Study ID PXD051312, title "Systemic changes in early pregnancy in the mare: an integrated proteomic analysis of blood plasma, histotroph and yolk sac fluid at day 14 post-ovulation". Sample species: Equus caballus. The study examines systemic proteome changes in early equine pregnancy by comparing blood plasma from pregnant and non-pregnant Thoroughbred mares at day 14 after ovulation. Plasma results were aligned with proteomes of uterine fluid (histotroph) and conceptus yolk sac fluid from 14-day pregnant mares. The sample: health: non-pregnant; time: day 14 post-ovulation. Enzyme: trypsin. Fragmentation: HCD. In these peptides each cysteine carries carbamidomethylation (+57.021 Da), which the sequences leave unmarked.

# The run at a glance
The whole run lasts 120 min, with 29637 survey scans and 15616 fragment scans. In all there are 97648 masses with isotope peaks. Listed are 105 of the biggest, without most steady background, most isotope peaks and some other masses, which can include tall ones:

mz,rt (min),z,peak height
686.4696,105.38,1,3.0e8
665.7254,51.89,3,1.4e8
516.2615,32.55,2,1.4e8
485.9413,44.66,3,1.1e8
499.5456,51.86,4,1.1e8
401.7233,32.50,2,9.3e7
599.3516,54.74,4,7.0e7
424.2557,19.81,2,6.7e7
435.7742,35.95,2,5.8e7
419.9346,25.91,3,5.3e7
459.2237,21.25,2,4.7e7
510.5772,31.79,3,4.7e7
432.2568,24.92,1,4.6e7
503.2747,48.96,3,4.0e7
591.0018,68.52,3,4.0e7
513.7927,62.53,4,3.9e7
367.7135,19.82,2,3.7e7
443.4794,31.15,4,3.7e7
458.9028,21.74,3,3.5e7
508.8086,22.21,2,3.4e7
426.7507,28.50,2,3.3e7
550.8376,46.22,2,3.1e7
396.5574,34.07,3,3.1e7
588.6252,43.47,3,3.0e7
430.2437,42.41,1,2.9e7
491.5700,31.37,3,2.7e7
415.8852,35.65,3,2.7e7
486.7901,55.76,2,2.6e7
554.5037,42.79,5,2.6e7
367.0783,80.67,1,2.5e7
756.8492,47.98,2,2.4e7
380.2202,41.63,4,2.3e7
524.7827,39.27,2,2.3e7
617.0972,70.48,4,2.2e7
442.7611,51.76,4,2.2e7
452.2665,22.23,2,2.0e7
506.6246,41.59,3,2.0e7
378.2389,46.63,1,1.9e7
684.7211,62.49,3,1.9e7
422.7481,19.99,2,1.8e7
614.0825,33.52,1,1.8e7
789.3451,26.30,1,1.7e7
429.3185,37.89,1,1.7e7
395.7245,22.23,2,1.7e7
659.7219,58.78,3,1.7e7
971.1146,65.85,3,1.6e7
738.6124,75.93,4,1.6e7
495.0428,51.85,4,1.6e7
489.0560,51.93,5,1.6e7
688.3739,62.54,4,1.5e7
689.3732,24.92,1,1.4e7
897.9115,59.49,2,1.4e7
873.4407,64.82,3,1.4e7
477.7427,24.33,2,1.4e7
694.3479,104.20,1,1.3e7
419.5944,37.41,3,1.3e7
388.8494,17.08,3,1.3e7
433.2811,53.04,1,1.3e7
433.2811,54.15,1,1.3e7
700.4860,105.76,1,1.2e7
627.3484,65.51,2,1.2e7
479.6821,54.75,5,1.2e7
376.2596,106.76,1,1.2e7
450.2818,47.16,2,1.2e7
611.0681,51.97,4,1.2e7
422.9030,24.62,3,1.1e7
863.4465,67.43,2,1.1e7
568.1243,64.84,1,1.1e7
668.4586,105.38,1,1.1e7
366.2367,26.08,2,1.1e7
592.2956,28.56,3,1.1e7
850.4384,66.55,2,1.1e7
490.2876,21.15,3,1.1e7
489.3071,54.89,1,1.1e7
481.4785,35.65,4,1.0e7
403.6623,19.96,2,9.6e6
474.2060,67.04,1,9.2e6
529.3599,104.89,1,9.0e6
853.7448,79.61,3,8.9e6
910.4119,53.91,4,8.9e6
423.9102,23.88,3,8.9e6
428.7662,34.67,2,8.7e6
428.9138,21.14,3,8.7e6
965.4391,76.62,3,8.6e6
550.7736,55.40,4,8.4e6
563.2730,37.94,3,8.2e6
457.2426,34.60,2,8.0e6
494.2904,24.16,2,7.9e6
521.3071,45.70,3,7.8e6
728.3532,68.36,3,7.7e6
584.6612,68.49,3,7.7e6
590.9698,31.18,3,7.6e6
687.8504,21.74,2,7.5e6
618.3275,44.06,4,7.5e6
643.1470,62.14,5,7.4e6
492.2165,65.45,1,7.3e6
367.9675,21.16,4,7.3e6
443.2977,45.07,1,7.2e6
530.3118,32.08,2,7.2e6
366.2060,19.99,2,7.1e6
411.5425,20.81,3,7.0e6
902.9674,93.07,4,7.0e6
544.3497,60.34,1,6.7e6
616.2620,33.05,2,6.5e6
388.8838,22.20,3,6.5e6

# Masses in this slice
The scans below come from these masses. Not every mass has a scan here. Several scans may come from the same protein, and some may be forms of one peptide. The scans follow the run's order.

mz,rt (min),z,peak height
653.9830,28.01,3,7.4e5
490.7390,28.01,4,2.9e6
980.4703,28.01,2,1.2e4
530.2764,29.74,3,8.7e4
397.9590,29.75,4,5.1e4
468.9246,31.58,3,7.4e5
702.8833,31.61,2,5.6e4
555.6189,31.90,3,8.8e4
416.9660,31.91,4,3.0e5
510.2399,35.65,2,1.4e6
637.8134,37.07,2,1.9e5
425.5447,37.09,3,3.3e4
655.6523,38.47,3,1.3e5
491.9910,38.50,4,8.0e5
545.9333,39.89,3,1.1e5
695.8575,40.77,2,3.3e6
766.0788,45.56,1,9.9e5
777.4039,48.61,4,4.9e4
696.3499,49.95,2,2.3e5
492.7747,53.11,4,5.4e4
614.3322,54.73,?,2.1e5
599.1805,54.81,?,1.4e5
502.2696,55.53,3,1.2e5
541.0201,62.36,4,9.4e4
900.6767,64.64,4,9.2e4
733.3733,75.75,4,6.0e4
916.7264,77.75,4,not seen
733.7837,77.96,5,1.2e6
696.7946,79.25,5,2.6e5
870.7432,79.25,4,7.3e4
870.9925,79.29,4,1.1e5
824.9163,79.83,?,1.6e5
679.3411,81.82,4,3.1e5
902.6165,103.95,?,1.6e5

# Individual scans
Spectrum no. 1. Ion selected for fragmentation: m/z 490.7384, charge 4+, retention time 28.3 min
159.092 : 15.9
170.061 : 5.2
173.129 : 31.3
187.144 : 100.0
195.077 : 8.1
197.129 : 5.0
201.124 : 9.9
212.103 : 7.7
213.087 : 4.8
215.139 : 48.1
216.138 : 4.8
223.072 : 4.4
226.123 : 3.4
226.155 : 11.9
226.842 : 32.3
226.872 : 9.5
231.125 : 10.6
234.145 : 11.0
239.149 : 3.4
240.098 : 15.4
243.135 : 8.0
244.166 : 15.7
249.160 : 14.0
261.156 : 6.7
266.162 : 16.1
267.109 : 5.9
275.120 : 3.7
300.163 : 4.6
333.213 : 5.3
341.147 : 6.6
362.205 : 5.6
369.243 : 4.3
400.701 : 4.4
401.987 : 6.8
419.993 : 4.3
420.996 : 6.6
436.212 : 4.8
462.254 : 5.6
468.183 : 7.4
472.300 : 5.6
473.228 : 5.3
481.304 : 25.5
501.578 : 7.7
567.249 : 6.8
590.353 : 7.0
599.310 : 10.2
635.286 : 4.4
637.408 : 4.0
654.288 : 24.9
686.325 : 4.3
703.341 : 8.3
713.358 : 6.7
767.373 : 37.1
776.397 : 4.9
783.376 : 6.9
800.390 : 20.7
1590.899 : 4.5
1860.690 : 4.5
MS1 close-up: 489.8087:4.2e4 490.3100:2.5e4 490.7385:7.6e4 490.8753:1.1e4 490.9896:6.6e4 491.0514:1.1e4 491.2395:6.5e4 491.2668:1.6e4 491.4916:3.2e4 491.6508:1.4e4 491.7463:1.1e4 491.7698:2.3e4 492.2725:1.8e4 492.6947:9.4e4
ID: EQTVRWCTVSNHEVSK, 90%
From: Serotransferrin (TF, P27425)
Annotated peaks:
mz,ion
159.09,imm. W
216.14,y2-18
234.15,y2
240.10,b2-18
300.16,y5^2
333.21,y3
341.15,b3-18
400.70,b6^2
462.25,y4
501.58,y12^3
599.31,y5
713.36,y6
783.38,b6-17
800.39,b6

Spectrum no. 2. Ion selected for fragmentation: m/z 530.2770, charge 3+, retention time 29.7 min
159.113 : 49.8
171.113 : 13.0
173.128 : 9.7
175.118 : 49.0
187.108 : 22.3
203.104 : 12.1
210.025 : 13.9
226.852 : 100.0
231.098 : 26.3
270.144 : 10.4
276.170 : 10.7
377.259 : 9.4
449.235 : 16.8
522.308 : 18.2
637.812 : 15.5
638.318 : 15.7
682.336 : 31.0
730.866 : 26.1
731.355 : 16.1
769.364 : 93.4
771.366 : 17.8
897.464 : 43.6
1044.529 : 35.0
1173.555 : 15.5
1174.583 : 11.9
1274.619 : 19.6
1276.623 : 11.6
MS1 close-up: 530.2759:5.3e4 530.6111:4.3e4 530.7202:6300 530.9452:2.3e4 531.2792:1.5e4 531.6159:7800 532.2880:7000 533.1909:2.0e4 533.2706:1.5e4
ID: KSVTEFKSCYLAR, 99%
From: Serotransferrin (TF, P27425)
Annotated peaks:
mz,ion
159.11,SV-28 internal
175.12,y1
187.11,SV internal
203.10,TE-28 internal
231.10,TE internal
276.17,FK internal
449.24,y7^2
522.31,y4
637.81,y10^2
638.32,y10^2 13C
682.34,y5
730.87,y12^2
769.36,y6
897.46,y7
1044.53,y8
1173.56,y9
1274.62,y10

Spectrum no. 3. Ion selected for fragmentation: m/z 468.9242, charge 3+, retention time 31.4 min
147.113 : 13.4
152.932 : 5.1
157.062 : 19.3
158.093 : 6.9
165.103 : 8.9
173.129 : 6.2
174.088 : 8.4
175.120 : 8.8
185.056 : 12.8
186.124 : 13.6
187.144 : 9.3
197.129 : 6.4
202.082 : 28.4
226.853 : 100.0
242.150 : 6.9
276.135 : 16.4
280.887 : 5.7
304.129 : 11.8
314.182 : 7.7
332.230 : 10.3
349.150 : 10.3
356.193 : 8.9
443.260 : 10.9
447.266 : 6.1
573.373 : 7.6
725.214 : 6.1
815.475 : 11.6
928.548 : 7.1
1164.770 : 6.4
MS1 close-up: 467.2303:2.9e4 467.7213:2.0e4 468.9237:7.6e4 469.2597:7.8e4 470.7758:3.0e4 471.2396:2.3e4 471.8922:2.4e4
ID: SNFQLNQLQGKK, 99%
From: Serotransferrin (TF, P27425)
Annotated peaks:
mz,ion
147.11,y1
174.09,a2
185.06,b2-17
202.08,b2
314.18,QGK internal
332.23,y3
349.15,b3
356.19,QLN internal
443.26,y4-17
573.37,y5
815.48,y7
928.55,y8

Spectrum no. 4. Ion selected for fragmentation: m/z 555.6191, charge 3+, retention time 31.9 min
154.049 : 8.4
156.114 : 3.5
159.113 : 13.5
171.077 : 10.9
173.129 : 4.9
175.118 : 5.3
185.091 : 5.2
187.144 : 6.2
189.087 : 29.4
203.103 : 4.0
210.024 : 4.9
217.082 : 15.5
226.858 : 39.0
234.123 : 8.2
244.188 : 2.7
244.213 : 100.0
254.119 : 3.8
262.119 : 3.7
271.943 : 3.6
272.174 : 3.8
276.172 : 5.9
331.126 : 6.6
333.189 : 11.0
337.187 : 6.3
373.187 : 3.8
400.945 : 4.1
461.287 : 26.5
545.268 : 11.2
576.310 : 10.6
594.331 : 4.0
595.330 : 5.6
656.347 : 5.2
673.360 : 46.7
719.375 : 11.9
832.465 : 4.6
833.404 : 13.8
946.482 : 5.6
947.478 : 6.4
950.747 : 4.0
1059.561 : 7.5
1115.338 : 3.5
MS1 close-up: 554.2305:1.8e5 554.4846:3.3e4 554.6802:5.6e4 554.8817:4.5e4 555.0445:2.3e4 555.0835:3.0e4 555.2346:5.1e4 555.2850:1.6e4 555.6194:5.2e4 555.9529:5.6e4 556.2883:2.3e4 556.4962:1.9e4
ID: SENFKLLCPDGTRK, 99%
From: Serotransferrin (TF, P27425)
Annotated peaks:
mz,ion
189.09,a2
217.08,b2
234.12,NF-28 internal
262.12,NF internal
276.17,FK internal
331.13,b3
337.19,y6^2
461.29,y4
545.27,b9^2
576.31,y5
594.33,y10^2
656.35,y6-17
673.36,y6
719.38,b6
832.47,b7
833.40,y7
946.48,y8
947.48,y8 13C
1059.56,y9

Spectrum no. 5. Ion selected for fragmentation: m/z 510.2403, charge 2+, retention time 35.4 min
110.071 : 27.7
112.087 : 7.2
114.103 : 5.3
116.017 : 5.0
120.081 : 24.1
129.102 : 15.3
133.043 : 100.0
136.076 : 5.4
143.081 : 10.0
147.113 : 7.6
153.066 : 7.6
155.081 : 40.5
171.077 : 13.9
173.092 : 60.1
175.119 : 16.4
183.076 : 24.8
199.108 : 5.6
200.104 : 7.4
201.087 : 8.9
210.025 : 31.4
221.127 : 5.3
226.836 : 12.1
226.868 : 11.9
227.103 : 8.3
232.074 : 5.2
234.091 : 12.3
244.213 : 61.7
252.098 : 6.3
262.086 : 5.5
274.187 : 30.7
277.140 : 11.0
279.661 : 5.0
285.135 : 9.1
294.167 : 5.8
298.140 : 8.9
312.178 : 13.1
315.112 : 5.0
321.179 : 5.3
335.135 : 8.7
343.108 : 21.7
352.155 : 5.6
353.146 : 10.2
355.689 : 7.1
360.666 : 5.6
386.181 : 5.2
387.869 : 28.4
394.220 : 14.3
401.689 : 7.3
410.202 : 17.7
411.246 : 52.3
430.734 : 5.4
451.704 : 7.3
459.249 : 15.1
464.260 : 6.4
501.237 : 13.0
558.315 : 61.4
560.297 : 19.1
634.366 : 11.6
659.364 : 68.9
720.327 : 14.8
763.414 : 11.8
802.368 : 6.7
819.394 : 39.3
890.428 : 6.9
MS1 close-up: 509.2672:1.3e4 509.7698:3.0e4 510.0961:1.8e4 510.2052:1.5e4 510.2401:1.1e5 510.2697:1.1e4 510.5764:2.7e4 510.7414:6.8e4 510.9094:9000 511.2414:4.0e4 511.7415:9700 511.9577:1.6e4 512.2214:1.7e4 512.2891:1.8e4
ID: EACTFHRV, 99%
From: Serotransferrin (TF, P27425)
Annotated peaks:
mz,ion
110.07,imm. H
112.09,imm. R-17
120.08,imm. F
133.04,imm. C(cam)
173.09,a2
183.08,b2-18
201.09,b2
232.07,AC internal
234.09,CT-28 internal
262.09,CT internal
274.19,y2
279.66,y4^2
285.14,FH internal
294.17,HR internal
321.18,y5-18^2
343.11,b3-18
386.18,TFH internal
394.22,y3-17
401.69,y6-17^2
410.20,y6^2
411.25,y3
451.70,b7^2
501.24,precursor-18^2
558.32,y4
659.36,y5
802.37,y6-17
819.39,y6
890.43,y7

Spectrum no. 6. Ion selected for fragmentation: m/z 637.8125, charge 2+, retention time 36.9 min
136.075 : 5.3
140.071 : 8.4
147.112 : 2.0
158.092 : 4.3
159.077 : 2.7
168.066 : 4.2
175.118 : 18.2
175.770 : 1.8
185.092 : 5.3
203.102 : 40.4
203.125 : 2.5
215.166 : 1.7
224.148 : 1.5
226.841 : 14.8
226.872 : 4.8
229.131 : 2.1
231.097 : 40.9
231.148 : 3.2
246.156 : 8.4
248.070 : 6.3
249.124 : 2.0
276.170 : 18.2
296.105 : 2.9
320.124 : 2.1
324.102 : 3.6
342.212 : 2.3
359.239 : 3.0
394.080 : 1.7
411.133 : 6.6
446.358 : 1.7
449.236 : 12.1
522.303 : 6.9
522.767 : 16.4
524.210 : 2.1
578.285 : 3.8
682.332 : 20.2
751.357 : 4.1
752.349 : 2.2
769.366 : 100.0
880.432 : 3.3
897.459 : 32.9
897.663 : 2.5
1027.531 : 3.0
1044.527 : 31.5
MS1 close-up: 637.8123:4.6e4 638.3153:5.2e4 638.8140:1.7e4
Against scan 2, this peptide measures about 314.20 Da lighter. Shared peaks include that scan's y1, y4, y5, y6, y7, y7^2 and y8.
ID: TEFKSCYLAR, 99%
From: Serotransferrin (TF, P27425)
Annotated peaks:
mz,ion
136.08,imm. Y
158.09,y1-17
175.12,y1
203.10,a2
229.13,y2-17
231.10,b2
246.16,y2
248.07,SC internal
276.17,FK internal
296.11,CY-28 internal
324.10,CY internal
342.21,y3-17
359.24,y3
411.13,SCY internal
449.24,y7^2
522.30,y4
522.77,y8^2
578.29,y9-18^2
682.33,y5
751.36,y6-18
769.37,y6
880.43,y7-17
897.46,y7
1044.53,y8

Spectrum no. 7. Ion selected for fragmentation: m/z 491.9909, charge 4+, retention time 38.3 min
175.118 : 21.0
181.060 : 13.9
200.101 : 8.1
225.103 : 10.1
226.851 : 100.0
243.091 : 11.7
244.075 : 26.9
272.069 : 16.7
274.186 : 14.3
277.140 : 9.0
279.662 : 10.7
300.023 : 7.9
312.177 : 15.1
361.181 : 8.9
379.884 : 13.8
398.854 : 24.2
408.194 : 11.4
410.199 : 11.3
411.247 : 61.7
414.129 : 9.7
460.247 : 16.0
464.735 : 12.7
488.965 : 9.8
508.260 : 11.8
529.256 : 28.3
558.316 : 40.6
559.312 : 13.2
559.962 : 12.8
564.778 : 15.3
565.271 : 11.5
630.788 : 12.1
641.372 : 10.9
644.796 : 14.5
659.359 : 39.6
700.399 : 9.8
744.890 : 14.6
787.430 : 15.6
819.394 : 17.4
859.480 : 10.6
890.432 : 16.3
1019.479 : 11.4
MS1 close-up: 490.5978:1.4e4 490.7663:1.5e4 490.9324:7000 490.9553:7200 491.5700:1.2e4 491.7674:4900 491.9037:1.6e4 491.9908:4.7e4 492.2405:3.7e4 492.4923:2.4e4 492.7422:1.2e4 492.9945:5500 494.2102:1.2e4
Against scan 5, this peptide measures about 945.47 Da heavier. Shared peaks include scan 5's y2, y3, y4, y4^2, y5, y6, y6^2 and y7.
ID: QCSTSRLLEACTFHRV, 99%
From: Serotransferrin (TF, P27425)
Annotated peaks:
mz,ion
272.07,b2-17
274.19,y2
279.66,y4^2
408.19,b7-18^2
410.20,y6^2
411.25,y3
464.74,b8-18^2
529.26,b9-18^2
558.32,y4
564.78,b10-18^2
565.27,b10-17^2
644.80,b11-18^2
659.36,y5
744.89,y12^2
819.39,y6
890.43,y7
1019.48,y8

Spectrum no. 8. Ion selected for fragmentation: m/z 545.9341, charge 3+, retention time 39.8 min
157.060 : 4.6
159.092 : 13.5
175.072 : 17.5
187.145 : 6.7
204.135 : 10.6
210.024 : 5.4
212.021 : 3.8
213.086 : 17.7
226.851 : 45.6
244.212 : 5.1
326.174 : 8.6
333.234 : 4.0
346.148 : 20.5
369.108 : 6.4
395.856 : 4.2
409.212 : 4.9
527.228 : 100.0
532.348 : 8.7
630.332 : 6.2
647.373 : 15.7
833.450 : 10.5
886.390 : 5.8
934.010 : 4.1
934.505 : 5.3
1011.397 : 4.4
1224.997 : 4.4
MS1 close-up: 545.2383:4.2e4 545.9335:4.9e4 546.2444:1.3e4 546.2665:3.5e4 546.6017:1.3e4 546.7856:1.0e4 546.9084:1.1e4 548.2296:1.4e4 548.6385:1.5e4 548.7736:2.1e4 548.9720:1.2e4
ID: SSSDPDLTWN[Deamidated]SLKGK, 99%
From: Serotransferrin (TF, P27425)
Annotated peaks:
mz,ion
157.06,b2-18
159.09,imm. W
175.07,b2
204.14,y2
326.17,PDL internal
532.35,y5
630.33,y11^2
647.37,y6
833.45,y7
934.51,y8

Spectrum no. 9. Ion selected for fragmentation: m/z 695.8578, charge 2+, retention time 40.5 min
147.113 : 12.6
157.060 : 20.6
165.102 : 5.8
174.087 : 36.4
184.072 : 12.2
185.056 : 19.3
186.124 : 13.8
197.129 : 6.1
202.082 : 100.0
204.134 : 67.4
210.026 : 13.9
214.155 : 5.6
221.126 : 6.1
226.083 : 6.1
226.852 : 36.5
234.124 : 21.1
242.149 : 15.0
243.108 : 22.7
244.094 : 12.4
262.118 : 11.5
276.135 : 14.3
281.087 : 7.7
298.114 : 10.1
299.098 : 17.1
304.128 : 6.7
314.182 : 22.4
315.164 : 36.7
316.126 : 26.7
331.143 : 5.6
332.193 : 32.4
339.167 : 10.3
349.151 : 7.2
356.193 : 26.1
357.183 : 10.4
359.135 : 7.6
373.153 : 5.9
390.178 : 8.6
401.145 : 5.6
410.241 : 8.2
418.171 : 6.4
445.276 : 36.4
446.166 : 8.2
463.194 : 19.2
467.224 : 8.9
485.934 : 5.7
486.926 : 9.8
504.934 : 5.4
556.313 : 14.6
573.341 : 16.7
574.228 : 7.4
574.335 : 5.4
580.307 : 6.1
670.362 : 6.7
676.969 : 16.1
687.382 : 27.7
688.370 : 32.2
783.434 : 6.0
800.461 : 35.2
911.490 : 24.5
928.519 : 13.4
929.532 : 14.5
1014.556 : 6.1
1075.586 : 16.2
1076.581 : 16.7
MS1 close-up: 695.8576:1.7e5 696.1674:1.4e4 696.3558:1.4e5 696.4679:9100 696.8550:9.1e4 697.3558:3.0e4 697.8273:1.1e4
ID: NSNFQLNQLQGK, 99%
From: Serotransferrin (TF, P27425)
Annotated peaks:
mz,ion
147.11,y1
174.09,a2
184.07,b2-18
185.06,b2-17
186.12,y2-18
202.08,b2
204.13,y2
214.16,QL-28 internal
234.12,NF-28 internal
242.15,QL internal
243.11,NQ internal
262.12,NF internal
276.14,FQ internal
298.11,b3-18
299.10,b3-17
314.18,y3-18
315.16,y3-17
316.13,b3
332.19,y3
349.15,SNF internal
356.19,QLN internal
390.18,NFQ internal
445.28,y4
446.17,b4-17
463.19,b4
556.31,y5-17
573.34,y5
574.23,b5-17
687.38,y6
783.43,y7-17
800.46,y7
911.49,y8-17
928.52,y8
1075.59,y9
1076.58,y9 13C

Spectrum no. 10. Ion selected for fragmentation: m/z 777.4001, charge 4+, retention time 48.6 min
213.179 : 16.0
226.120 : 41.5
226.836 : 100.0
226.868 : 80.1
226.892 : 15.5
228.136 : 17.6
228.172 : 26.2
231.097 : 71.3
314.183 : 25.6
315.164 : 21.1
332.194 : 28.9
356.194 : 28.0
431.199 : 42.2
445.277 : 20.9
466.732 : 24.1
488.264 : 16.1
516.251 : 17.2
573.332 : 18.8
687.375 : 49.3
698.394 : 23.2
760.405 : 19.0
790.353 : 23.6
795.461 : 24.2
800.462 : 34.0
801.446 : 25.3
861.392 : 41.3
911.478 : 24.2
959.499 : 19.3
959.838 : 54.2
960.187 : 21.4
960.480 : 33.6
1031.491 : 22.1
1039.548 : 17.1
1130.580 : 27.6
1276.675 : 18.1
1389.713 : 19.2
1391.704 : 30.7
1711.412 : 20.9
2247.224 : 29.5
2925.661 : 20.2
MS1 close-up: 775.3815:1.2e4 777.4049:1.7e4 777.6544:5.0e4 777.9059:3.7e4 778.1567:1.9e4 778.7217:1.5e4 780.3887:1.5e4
Relative to scan 9, this peptide measures about 1715.87 Da heavier. Recurring here: scan 9's y3, y4, y5, y6 and y7.
ID: TEPQTHYYAVAVVKKN[Deamidated]SNFQLNQLQGK, 80%
From: Serotransferrin (TF, P27425), if the peptide is right
Annotated peaks:
mz,ion
231.10,b2
314.18,y3-18
315.16,y3-17
332.19,y3
356.19,QLN internal
445.28,y4
573.33,y5
687.38,y6
760.41,y13^2
790.35,PQTHYY internal
800.46,y7
911.48,y8-17
959.50,b17^2
1276.68,y11
1391.70,y12

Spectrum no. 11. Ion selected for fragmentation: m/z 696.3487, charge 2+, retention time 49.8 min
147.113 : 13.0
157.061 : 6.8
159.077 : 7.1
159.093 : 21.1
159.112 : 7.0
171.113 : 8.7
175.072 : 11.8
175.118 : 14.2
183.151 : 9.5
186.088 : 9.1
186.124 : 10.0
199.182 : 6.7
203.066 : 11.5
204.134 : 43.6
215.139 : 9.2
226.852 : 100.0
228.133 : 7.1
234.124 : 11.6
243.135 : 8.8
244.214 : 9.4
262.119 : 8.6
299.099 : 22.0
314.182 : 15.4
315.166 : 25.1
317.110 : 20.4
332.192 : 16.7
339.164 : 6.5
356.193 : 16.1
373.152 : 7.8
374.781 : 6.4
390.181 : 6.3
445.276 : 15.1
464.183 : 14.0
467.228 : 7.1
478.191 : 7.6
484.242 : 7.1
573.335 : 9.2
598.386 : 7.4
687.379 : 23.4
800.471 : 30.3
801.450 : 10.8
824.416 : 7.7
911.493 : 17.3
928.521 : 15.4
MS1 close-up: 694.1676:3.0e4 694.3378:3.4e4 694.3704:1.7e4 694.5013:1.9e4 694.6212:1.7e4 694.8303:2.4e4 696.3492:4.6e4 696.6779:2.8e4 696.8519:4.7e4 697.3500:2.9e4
Relative to scan 9, the neutral mass is about 0.98 Da heavier. The peaks in common include scan 9's y1, y2, y3, y4, y5, y6 and y8. Shifted by that mass: that scan's b2 to 203.07, b3 to 317.11, b4 to 464.18.
ID: N[Deamidated]SNFQLNQLQGK, 98%
From: Serotransferrin (TF, P27425)
Annotated peaks:
mz,ion
147.11,y1
175.07,a2
186.09,QG internal
186.12,y2-18
203.07,b2
204.13,y2
228.13,LN internal
234.12,NF-28 internal
262.12,NF internal
299.10,b3-18
314.18,y3-18
315.17,y3-17
317.11,b3
332.19,y3
356.19,QLN internal
445.28,y4
464.18,b4
573.34,y5
687.38,y6
911.49,y8-17
928.52,y8

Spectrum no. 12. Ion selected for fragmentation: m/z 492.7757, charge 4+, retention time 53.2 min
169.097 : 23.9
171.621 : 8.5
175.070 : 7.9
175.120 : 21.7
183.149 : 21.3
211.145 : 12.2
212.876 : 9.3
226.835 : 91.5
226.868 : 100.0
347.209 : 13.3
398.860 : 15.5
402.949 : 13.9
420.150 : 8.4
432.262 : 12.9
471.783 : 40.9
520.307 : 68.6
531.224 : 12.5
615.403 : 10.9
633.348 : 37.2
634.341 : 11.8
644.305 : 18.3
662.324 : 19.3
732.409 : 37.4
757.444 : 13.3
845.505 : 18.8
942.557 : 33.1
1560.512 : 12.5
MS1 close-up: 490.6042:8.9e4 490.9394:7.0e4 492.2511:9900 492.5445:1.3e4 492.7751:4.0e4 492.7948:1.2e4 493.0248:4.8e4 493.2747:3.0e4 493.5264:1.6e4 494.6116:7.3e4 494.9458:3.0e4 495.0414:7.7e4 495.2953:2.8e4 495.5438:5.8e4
ID: DSMKSIVPAPPLVACVKR, 90%
From: Serotransferrin (TF, P27425)
Annotated peaks:
mz,ion
169.10,PA internal
175.07,a2
175.12,y1
183.15,PL-28 internal
211.15,PL internal
347.21,y9^3
471.78,y8^2
520.31,y9^2
531.22,b5-18
633.35,y5
644.31,b6-18
662.32,b6
845.51,y7
942.56,y8

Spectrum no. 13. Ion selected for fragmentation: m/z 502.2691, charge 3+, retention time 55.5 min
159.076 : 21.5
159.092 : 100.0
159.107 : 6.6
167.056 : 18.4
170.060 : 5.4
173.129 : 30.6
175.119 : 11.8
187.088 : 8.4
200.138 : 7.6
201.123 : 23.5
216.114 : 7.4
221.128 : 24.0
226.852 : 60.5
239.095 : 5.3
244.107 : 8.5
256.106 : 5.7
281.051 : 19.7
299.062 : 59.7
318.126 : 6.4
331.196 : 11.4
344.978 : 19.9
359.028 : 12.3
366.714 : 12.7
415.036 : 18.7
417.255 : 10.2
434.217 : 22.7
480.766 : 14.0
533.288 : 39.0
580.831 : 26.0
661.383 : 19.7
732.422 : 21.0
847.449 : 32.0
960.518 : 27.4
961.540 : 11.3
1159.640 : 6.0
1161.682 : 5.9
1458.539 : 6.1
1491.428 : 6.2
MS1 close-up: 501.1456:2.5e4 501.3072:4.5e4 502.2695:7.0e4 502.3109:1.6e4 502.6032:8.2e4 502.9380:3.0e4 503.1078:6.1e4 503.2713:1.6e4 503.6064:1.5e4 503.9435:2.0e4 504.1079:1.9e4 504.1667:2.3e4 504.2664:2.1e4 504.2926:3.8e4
ID: TGWSLLDAKVVCR, 99%
From: CD5 molecule like (CD5L, A0A9L0TP99)
Annotated peaks:
mz,ion
159.08,b2
159.09,imm. W
173.13,SL-28 internal
175.12,y1
200.14,AK internal
201.12,SL internal
216.11,GW-28 internal
244.11,GW internal
318.13,y2-17
331.20,y5^2
366.71,y6^2
434.22,y3
480.77,y8^2
533.29,y4
580.83,y10^2
661.38,y5
732.42,y6
847.45,y7

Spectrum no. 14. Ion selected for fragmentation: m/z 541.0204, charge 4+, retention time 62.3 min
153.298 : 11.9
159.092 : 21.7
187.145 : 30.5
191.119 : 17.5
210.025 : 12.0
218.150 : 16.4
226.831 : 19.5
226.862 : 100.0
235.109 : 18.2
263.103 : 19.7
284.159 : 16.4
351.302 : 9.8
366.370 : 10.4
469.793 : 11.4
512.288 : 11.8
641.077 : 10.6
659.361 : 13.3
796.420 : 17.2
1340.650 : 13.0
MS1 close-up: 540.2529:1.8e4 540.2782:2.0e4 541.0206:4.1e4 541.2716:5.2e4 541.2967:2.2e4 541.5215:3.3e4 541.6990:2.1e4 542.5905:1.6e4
ID: FDTISEKTSDQIHFFFAK, 90%
From: Antithrombin-III (SERPINC1, A0A9L0S3J2)
Annotated peaks:
mz,ion
218.15,y2
235.11,a2
263.10,b2
512.29,y4
659.36,y5
796.42,y6
1340.65,y11

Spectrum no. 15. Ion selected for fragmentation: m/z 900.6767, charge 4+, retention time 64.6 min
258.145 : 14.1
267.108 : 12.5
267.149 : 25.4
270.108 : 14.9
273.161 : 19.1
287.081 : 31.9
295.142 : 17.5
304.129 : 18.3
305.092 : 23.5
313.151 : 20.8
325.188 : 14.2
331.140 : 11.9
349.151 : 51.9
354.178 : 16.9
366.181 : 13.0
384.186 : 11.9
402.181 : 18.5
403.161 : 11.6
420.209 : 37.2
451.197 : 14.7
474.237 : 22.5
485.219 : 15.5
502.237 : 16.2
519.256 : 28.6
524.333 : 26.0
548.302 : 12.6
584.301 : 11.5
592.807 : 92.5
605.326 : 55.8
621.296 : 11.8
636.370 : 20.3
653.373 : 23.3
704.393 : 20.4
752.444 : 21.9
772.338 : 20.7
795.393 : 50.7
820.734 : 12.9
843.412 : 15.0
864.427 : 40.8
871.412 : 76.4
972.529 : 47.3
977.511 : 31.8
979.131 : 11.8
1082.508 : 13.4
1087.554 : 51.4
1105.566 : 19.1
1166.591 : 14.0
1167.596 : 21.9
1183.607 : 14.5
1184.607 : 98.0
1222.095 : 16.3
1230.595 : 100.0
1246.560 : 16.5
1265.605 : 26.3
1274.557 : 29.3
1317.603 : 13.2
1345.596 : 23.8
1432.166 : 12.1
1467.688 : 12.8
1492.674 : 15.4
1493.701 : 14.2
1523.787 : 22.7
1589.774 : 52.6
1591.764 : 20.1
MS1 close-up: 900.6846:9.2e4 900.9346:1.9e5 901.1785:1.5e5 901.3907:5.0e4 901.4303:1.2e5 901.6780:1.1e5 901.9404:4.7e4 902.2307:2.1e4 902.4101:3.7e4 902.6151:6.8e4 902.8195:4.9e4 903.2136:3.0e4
ID: AVSNFFAGSCVPCADRTAVPNLCQLCVGKGTDK, 90%
From: Serotransferrin (TF, P27425)
Annotated peaks:
mz,ion
258.15,b3
287.08,GSC-18 internal
305.09,GSC internal
325.19,PNL internal
331.14,SNF-18 internal
349.15,SNF internal
354.18,b4-18
366.18,FFA internal
402.18,LCQ internal
420.21,y4
485.22,PNLC internal
519.26,b5
548.30,y5
605.33,y6
704.39,y7
795.39,y14^2
820.73,y22^3
864.43,y8
977.51,y9
1087.55,y10-18
1105.57,y10
1230.60,y22^2
1265.61,y11
1432.17,y26^2
1467.69,y27^2
1589.77,y14

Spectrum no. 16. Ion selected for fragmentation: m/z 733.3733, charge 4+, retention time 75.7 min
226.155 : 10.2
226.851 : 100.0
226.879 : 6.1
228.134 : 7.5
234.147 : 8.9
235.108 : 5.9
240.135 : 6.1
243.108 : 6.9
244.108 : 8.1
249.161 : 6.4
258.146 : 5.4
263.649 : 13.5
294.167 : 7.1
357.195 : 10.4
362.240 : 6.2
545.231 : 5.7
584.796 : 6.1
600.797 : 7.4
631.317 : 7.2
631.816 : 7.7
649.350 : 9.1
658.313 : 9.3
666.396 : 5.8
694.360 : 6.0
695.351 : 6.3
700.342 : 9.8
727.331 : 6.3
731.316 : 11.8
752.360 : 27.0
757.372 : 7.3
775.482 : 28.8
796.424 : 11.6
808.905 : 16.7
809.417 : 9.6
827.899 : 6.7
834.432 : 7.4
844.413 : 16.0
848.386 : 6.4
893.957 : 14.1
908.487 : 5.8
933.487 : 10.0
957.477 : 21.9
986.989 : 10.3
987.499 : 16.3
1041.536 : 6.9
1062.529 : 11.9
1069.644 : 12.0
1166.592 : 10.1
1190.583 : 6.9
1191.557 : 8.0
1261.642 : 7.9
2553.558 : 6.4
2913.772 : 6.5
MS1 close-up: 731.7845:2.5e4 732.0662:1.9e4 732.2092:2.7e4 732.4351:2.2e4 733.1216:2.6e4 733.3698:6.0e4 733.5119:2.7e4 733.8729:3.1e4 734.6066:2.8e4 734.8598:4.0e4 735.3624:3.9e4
ID: SVDGKEDLIWGLLNQAQEHFGTEKSK isolated at M+1, 99%
From: Serotransferrin (TF, P27425)
Annotated peaks:
mz,ion
234.15,y2
357.20,IWG internal
362.24,y3
600.80,b11^2
631.32,y11^2
631.82,y11^2 13C
649.35,y6
695.35,y12^2
731.32,b7
752.36,y13^2
796.42,y7
808.91,y14^2
844.41,b8
893.96,y16^2
933.49,y8
957.48,b9
986.99,y17^2
987.50,y17^2 13C
1062.53,y9
1190.58,y10
1261.64,y11

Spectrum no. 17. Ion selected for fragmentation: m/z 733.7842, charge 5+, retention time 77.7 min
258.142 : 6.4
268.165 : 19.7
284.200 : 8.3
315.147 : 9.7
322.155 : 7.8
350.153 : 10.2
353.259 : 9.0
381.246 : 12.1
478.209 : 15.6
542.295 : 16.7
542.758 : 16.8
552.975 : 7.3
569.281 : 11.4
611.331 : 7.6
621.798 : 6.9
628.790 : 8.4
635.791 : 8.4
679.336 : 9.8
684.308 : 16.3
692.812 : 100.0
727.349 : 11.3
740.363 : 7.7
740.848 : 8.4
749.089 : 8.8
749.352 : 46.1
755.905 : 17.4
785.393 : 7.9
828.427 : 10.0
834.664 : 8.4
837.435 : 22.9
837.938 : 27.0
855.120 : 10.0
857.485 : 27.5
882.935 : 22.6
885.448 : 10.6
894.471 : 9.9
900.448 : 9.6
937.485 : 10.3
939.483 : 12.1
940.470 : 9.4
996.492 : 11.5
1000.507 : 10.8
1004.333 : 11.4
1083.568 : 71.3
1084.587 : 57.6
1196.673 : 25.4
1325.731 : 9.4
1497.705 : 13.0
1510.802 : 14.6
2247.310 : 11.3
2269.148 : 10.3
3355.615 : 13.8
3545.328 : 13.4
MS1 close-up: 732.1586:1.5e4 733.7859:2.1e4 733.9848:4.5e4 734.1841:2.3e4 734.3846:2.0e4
ID: SCHTGLGRSAGWNIPIGLLYWQLPEPRESLQK isolated at M+1, 90%
From: Serotransferrin (TF, P27425)
Annotated peaks:
mz,ion
258.14,y2-17
268.17,PIG internal
284.20,IGL internal
315.15,WQ internal
322.16,YW-28 internal
350.15,YW internal
478.21,YWQ internal
542.30,y9^2
542.76,b11^2
635.79,b12^2
692.81,b13^2
740.85,b14-17^2
749.35,b14^2
755.91,y12^2
828.43,y13-18^2
837.44,y13^2
837.94,y13^2 13C
857.49,y7
882.94,b17^2
939.48,b18^2
1196.67,y10
1497.71,b14
1510.80,y12

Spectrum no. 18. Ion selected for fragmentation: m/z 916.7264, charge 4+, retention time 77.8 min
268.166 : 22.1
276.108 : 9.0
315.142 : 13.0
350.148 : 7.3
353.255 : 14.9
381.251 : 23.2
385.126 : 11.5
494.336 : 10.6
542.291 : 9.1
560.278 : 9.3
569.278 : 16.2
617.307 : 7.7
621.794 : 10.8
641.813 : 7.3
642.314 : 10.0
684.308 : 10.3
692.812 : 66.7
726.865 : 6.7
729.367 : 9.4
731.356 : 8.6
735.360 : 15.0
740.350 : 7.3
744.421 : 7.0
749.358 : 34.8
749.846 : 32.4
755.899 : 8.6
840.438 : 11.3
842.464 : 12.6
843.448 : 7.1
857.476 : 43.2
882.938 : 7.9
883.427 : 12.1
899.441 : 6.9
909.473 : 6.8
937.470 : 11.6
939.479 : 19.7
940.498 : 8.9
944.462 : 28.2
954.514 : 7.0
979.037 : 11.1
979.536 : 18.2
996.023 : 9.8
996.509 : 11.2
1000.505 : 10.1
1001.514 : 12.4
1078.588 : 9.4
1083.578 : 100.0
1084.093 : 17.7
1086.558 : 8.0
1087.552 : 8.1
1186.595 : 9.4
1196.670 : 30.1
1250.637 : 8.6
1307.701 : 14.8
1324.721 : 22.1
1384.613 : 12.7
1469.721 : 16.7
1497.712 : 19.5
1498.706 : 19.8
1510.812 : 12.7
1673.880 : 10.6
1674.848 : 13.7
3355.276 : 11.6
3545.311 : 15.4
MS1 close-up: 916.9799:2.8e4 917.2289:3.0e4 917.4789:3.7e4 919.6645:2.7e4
ID: SCHTGLGRSAGWNIPIGLLYWQLPEPRESLQK, 90%
From: Serotransferrin (TF, P27425)
Annotated peaks:
mz,ion
268.17,PIG internal
350.15,YW internal
381.25,IPIG internal
385.13,b3
494.34,PIGLL internal
542.29,y9^2
684.31,b13-17^2
692.81,b13^2
740.35,b14-18^2
749.36,b14^2
755.90,y12^2
857.48,y7
882.94,b17^2
939.48,b18^2
979.04,y16^2
979.54,y16^2 13C
996.02,b19^2
1083.58,y9
1084.09,y18^2
1196.67,y10
1307.70,y11-17
1324.72,y11
1384.61,b13
1497.71,b14
1498.71,b14 13C
1510.81,y12
1673.88,y13

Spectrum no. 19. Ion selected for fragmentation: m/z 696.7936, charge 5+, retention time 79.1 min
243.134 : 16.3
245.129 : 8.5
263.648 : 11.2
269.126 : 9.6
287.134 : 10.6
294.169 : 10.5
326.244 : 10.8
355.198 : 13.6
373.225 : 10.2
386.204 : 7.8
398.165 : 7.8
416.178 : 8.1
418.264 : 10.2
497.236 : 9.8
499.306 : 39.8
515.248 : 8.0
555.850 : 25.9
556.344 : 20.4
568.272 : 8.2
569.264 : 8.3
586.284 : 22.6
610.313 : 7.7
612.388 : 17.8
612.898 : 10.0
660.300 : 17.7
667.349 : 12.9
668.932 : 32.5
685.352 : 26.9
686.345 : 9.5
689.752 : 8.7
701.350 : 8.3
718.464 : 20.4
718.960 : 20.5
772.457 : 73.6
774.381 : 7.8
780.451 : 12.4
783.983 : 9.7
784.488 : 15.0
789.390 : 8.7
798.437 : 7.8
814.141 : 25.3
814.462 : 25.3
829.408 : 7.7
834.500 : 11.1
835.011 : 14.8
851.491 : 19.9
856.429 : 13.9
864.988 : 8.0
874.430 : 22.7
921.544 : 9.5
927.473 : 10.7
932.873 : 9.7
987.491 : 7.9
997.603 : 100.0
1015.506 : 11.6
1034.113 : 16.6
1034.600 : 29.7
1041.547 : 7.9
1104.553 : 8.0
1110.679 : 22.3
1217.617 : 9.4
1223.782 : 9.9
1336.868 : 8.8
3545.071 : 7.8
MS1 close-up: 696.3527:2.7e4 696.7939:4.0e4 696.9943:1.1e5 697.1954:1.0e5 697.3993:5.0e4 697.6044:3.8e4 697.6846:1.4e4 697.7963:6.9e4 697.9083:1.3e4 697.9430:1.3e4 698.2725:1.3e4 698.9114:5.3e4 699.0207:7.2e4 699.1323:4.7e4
ID: VAEGTQVIELPFKGDDITMVLILPKPEKSLAK, 90%
From: Antithrombin-III (SERPINC1, A0A9L0S3J2)
Annotated peaks:
mz,ion
243.13,IE internal
245.13,PF internal
269.13,GTQ-18 internal
287.13,GTQ internal
326.24,VLI internal
355.20,KPE internal
373.23,PFK internal
386.20,GTQV internal
416.18,EGTQ internal
418.26,y4
499.31,y9^2
555.85,y10^2
568.27,b6-18
569.26,b6-17
586.28,b6
612.39,y11^2
660.30,PFKGDD internal
667.35,b7-18
668.93,y12^2
685.35,b7
718.46,y13^2
718.96,y13^2 13C
772.46,y7
783.98,y14^2
784.49,y14^2 13C
798.44,b8
814.14,y22^3
834.50,y15^2
927.47,b9
997.60,y9
1034.60,y19^2
1110.68,y10
1223.78,y11
1336.87,y12

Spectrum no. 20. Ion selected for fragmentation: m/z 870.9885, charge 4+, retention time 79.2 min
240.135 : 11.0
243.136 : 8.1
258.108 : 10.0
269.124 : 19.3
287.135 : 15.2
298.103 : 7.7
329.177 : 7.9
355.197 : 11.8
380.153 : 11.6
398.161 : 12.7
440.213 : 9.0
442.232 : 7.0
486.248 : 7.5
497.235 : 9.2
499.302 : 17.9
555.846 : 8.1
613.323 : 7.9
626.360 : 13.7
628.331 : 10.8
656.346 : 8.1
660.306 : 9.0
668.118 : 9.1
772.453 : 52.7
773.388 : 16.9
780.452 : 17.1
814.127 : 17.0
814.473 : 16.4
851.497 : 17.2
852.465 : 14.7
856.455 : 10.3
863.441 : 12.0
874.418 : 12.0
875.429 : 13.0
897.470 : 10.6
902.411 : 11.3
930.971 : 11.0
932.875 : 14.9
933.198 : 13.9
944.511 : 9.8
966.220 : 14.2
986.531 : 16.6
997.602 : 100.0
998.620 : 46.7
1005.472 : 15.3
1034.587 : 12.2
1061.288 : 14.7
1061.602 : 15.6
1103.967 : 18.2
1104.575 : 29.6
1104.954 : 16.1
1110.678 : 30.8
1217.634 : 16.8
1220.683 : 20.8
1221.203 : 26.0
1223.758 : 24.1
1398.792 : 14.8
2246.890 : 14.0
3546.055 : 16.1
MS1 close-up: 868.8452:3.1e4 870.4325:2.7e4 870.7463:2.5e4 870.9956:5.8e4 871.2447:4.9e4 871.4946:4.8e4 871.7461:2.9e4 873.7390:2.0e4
ID: VAEGTQVIELPFKGDDITMVLILPKPEKSLAK isolated at M+1, 35%; or VAEGTQ[Deamidated]VIELPFKGDDITMVLILPKPEKSLAK, 25%
The 1 Da shift has two readings: isotope or deamidation.
From: Antithrombin-III (SERPINC1, A0A9L0S3J2), if the peptide is right
Annotated peaks under the best match:
mz,ion
258.11,AEG internal
269.12,GTQ-18 internal
287.14,GTQ internal
355.20,KPE internal
440.21,b5-18
499.30,y9^2
555.85,y10^2
772.45,y7
814.13,y22^3
997.60,y9
1034.59,y19^2
1103.97,y30^3
1110.68,y10
1220.68,y22^2
1223.76,y11

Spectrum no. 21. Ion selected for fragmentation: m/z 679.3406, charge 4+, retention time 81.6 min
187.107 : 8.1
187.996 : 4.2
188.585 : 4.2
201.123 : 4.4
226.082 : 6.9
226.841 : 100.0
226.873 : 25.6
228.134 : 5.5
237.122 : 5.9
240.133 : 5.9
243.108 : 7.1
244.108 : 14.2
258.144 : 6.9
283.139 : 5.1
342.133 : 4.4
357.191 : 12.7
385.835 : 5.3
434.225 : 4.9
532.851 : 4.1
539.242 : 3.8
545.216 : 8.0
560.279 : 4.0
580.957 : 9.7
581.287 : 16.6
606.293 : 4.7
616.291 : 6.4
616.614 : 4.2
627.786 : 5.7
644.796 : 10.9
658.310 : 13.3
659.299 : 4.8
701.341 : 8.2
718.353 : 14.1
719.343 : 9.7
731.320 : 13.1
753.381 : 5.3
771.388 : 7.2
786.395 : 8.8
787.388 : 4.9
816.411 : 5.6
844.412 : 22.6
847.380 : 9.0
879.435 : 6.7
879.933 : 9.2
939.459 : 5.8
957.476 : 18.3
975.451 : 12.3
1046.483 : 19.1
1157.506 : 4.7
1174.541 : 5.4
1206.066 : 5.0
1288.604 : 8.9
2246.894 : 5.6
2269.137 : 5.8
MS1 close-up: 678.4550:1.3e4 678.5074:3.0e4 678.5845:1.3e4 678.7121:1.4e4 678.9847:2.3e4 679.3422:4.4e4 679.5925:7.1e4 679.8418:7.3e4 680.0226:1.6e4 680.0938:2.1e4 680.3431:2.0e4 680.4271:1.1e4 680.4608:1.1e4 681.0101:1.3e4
ID: SVDGKEDLIWGLLNQAQEHFGTEK, 99%
From: Serotransferrin (TF, P27425)
Annotated peaks:
mz,ion
187.11,b2
258.14,y2-18
283.14,y7^3
357.19,IWG internal
434.23,y4
581.29,y5
616.29,b6
644.80,y11^2
701.34,y12^2
718.35,y6
731.32,b7
786.40,y14^2
816.41,a8
844.41,b8
847.38,y7
879.44,y15^2
879.93,y15^2 13C
957.48,b9
975.45,y8
1046.48,y9
1157.51,y10-17
1174.54,y10
1288.60,y11

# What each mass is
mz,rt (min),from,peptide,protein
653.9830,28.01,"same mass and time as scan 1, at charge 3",EQTVRWCTVSNHEVSK,TF
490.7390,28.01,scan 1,EQTVRWCTVSNHEVSK,TF
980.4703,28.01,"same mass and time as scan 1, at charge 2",EQTVRWCTVSNHEVSK,TF
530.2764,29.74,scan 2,KSVTEFKSCYLAR,TF
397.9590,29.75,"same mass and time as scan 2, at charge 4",KSVTEFKSCYLAR,TF
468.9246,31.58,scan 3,SNFQLNQLQGKK,TF
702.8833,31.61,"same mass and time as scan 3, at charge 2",SNFQLNQLQGKK,TF
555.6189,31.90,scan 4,SENFKLLCPDGTRK,TF
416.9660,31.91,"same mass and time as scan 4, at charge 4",SENFKLLCPDGTRK,TF
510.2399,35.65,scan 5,EACTFHRV,TF
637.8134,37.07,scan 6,TEFKSCYLAR,TF
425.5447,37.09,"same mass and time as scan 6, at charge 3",TEFKSCYLAR,TF
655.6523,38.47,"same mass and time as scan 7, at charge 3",QCSTSRLLEACTFHRV,TF
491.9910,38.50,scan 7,QCSTSRLLEACTFHRV,TF
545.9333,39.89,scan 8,SSSDPDLTWN[Deamidated]SLKGK,TF
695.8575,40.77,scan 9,NSNFQLNQLQGK,TF
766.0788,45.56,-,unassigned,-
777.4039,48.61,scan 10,TEPQTHYYAVAVVKKN[Deamidated]SNFQLNQLQGK (uncertain),"TF, if the peptide is right"
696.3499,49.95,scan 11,N[Deamidated]SNFQLNQLQGK,TF
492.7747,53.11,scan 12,DSMKSIVPAPPLVACVKR,TF
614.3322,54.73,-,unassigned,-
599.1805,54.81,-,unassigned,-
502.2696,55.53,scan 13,TGWSLLDAKVVCR,CD5L
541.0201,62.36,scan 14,FDTISEKTSDQIHFFFAK,SERPINC1
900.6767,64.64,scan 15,AVSNFFAGSCVPCADRTAVPNLCQLCVGKGTDK,TF
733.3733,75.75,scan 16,SVDGKEDLIWGLLNQAQEHFGTEKSK isolated at M+1,TF
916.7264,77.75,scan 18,SCHTGLGRSAGWNIPIGLLYWQLPEPRESLQK,TF
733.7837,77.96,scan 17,SCHTGLGRSAGWNIPIGLLYWQLPEPRESLQK isolated at M+1,TF
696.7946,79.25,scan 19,VAEGTQVIELPFKGDDITMVLILPKPEKSLAK,SERPINC1
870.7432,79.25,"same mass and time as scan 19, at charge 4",VAEGTQVIELPFKGDDITMVLILPKPEKSLAK,SERPINC1
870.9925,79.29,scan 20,VAEGTQVIELPFKGDDITMVLILPKPEKSLAK isolated at M+1 (only a guess),"SERPINC1, if the peptide is right"
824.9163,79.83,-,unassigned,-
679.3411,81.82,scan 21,SVDGKEDLIWGLLNQAQEHFGTEK,TF
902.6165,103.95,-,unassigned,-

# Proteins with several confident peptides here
- Scans 1, 2, 3, 4, 5, 6, 7, 8, 9, 11, 12, 15, 16, 17, 18 and 21: 14 peptides of Serotransferrin (TF, P27425). These scans cover residues 20-35, 41-58, 120-197, 276-301, 457-471, 583-608 and 691-706 of its 706 residues. Scan 10 may belong here too.
- Scans 14 and 19: 2 peptides of Antithrombin-III (SERPINC1, A0A9L0S3J2). These scans cover residues 202-219 and 357-388 of its 524 residues. Scan 20 may belong here too.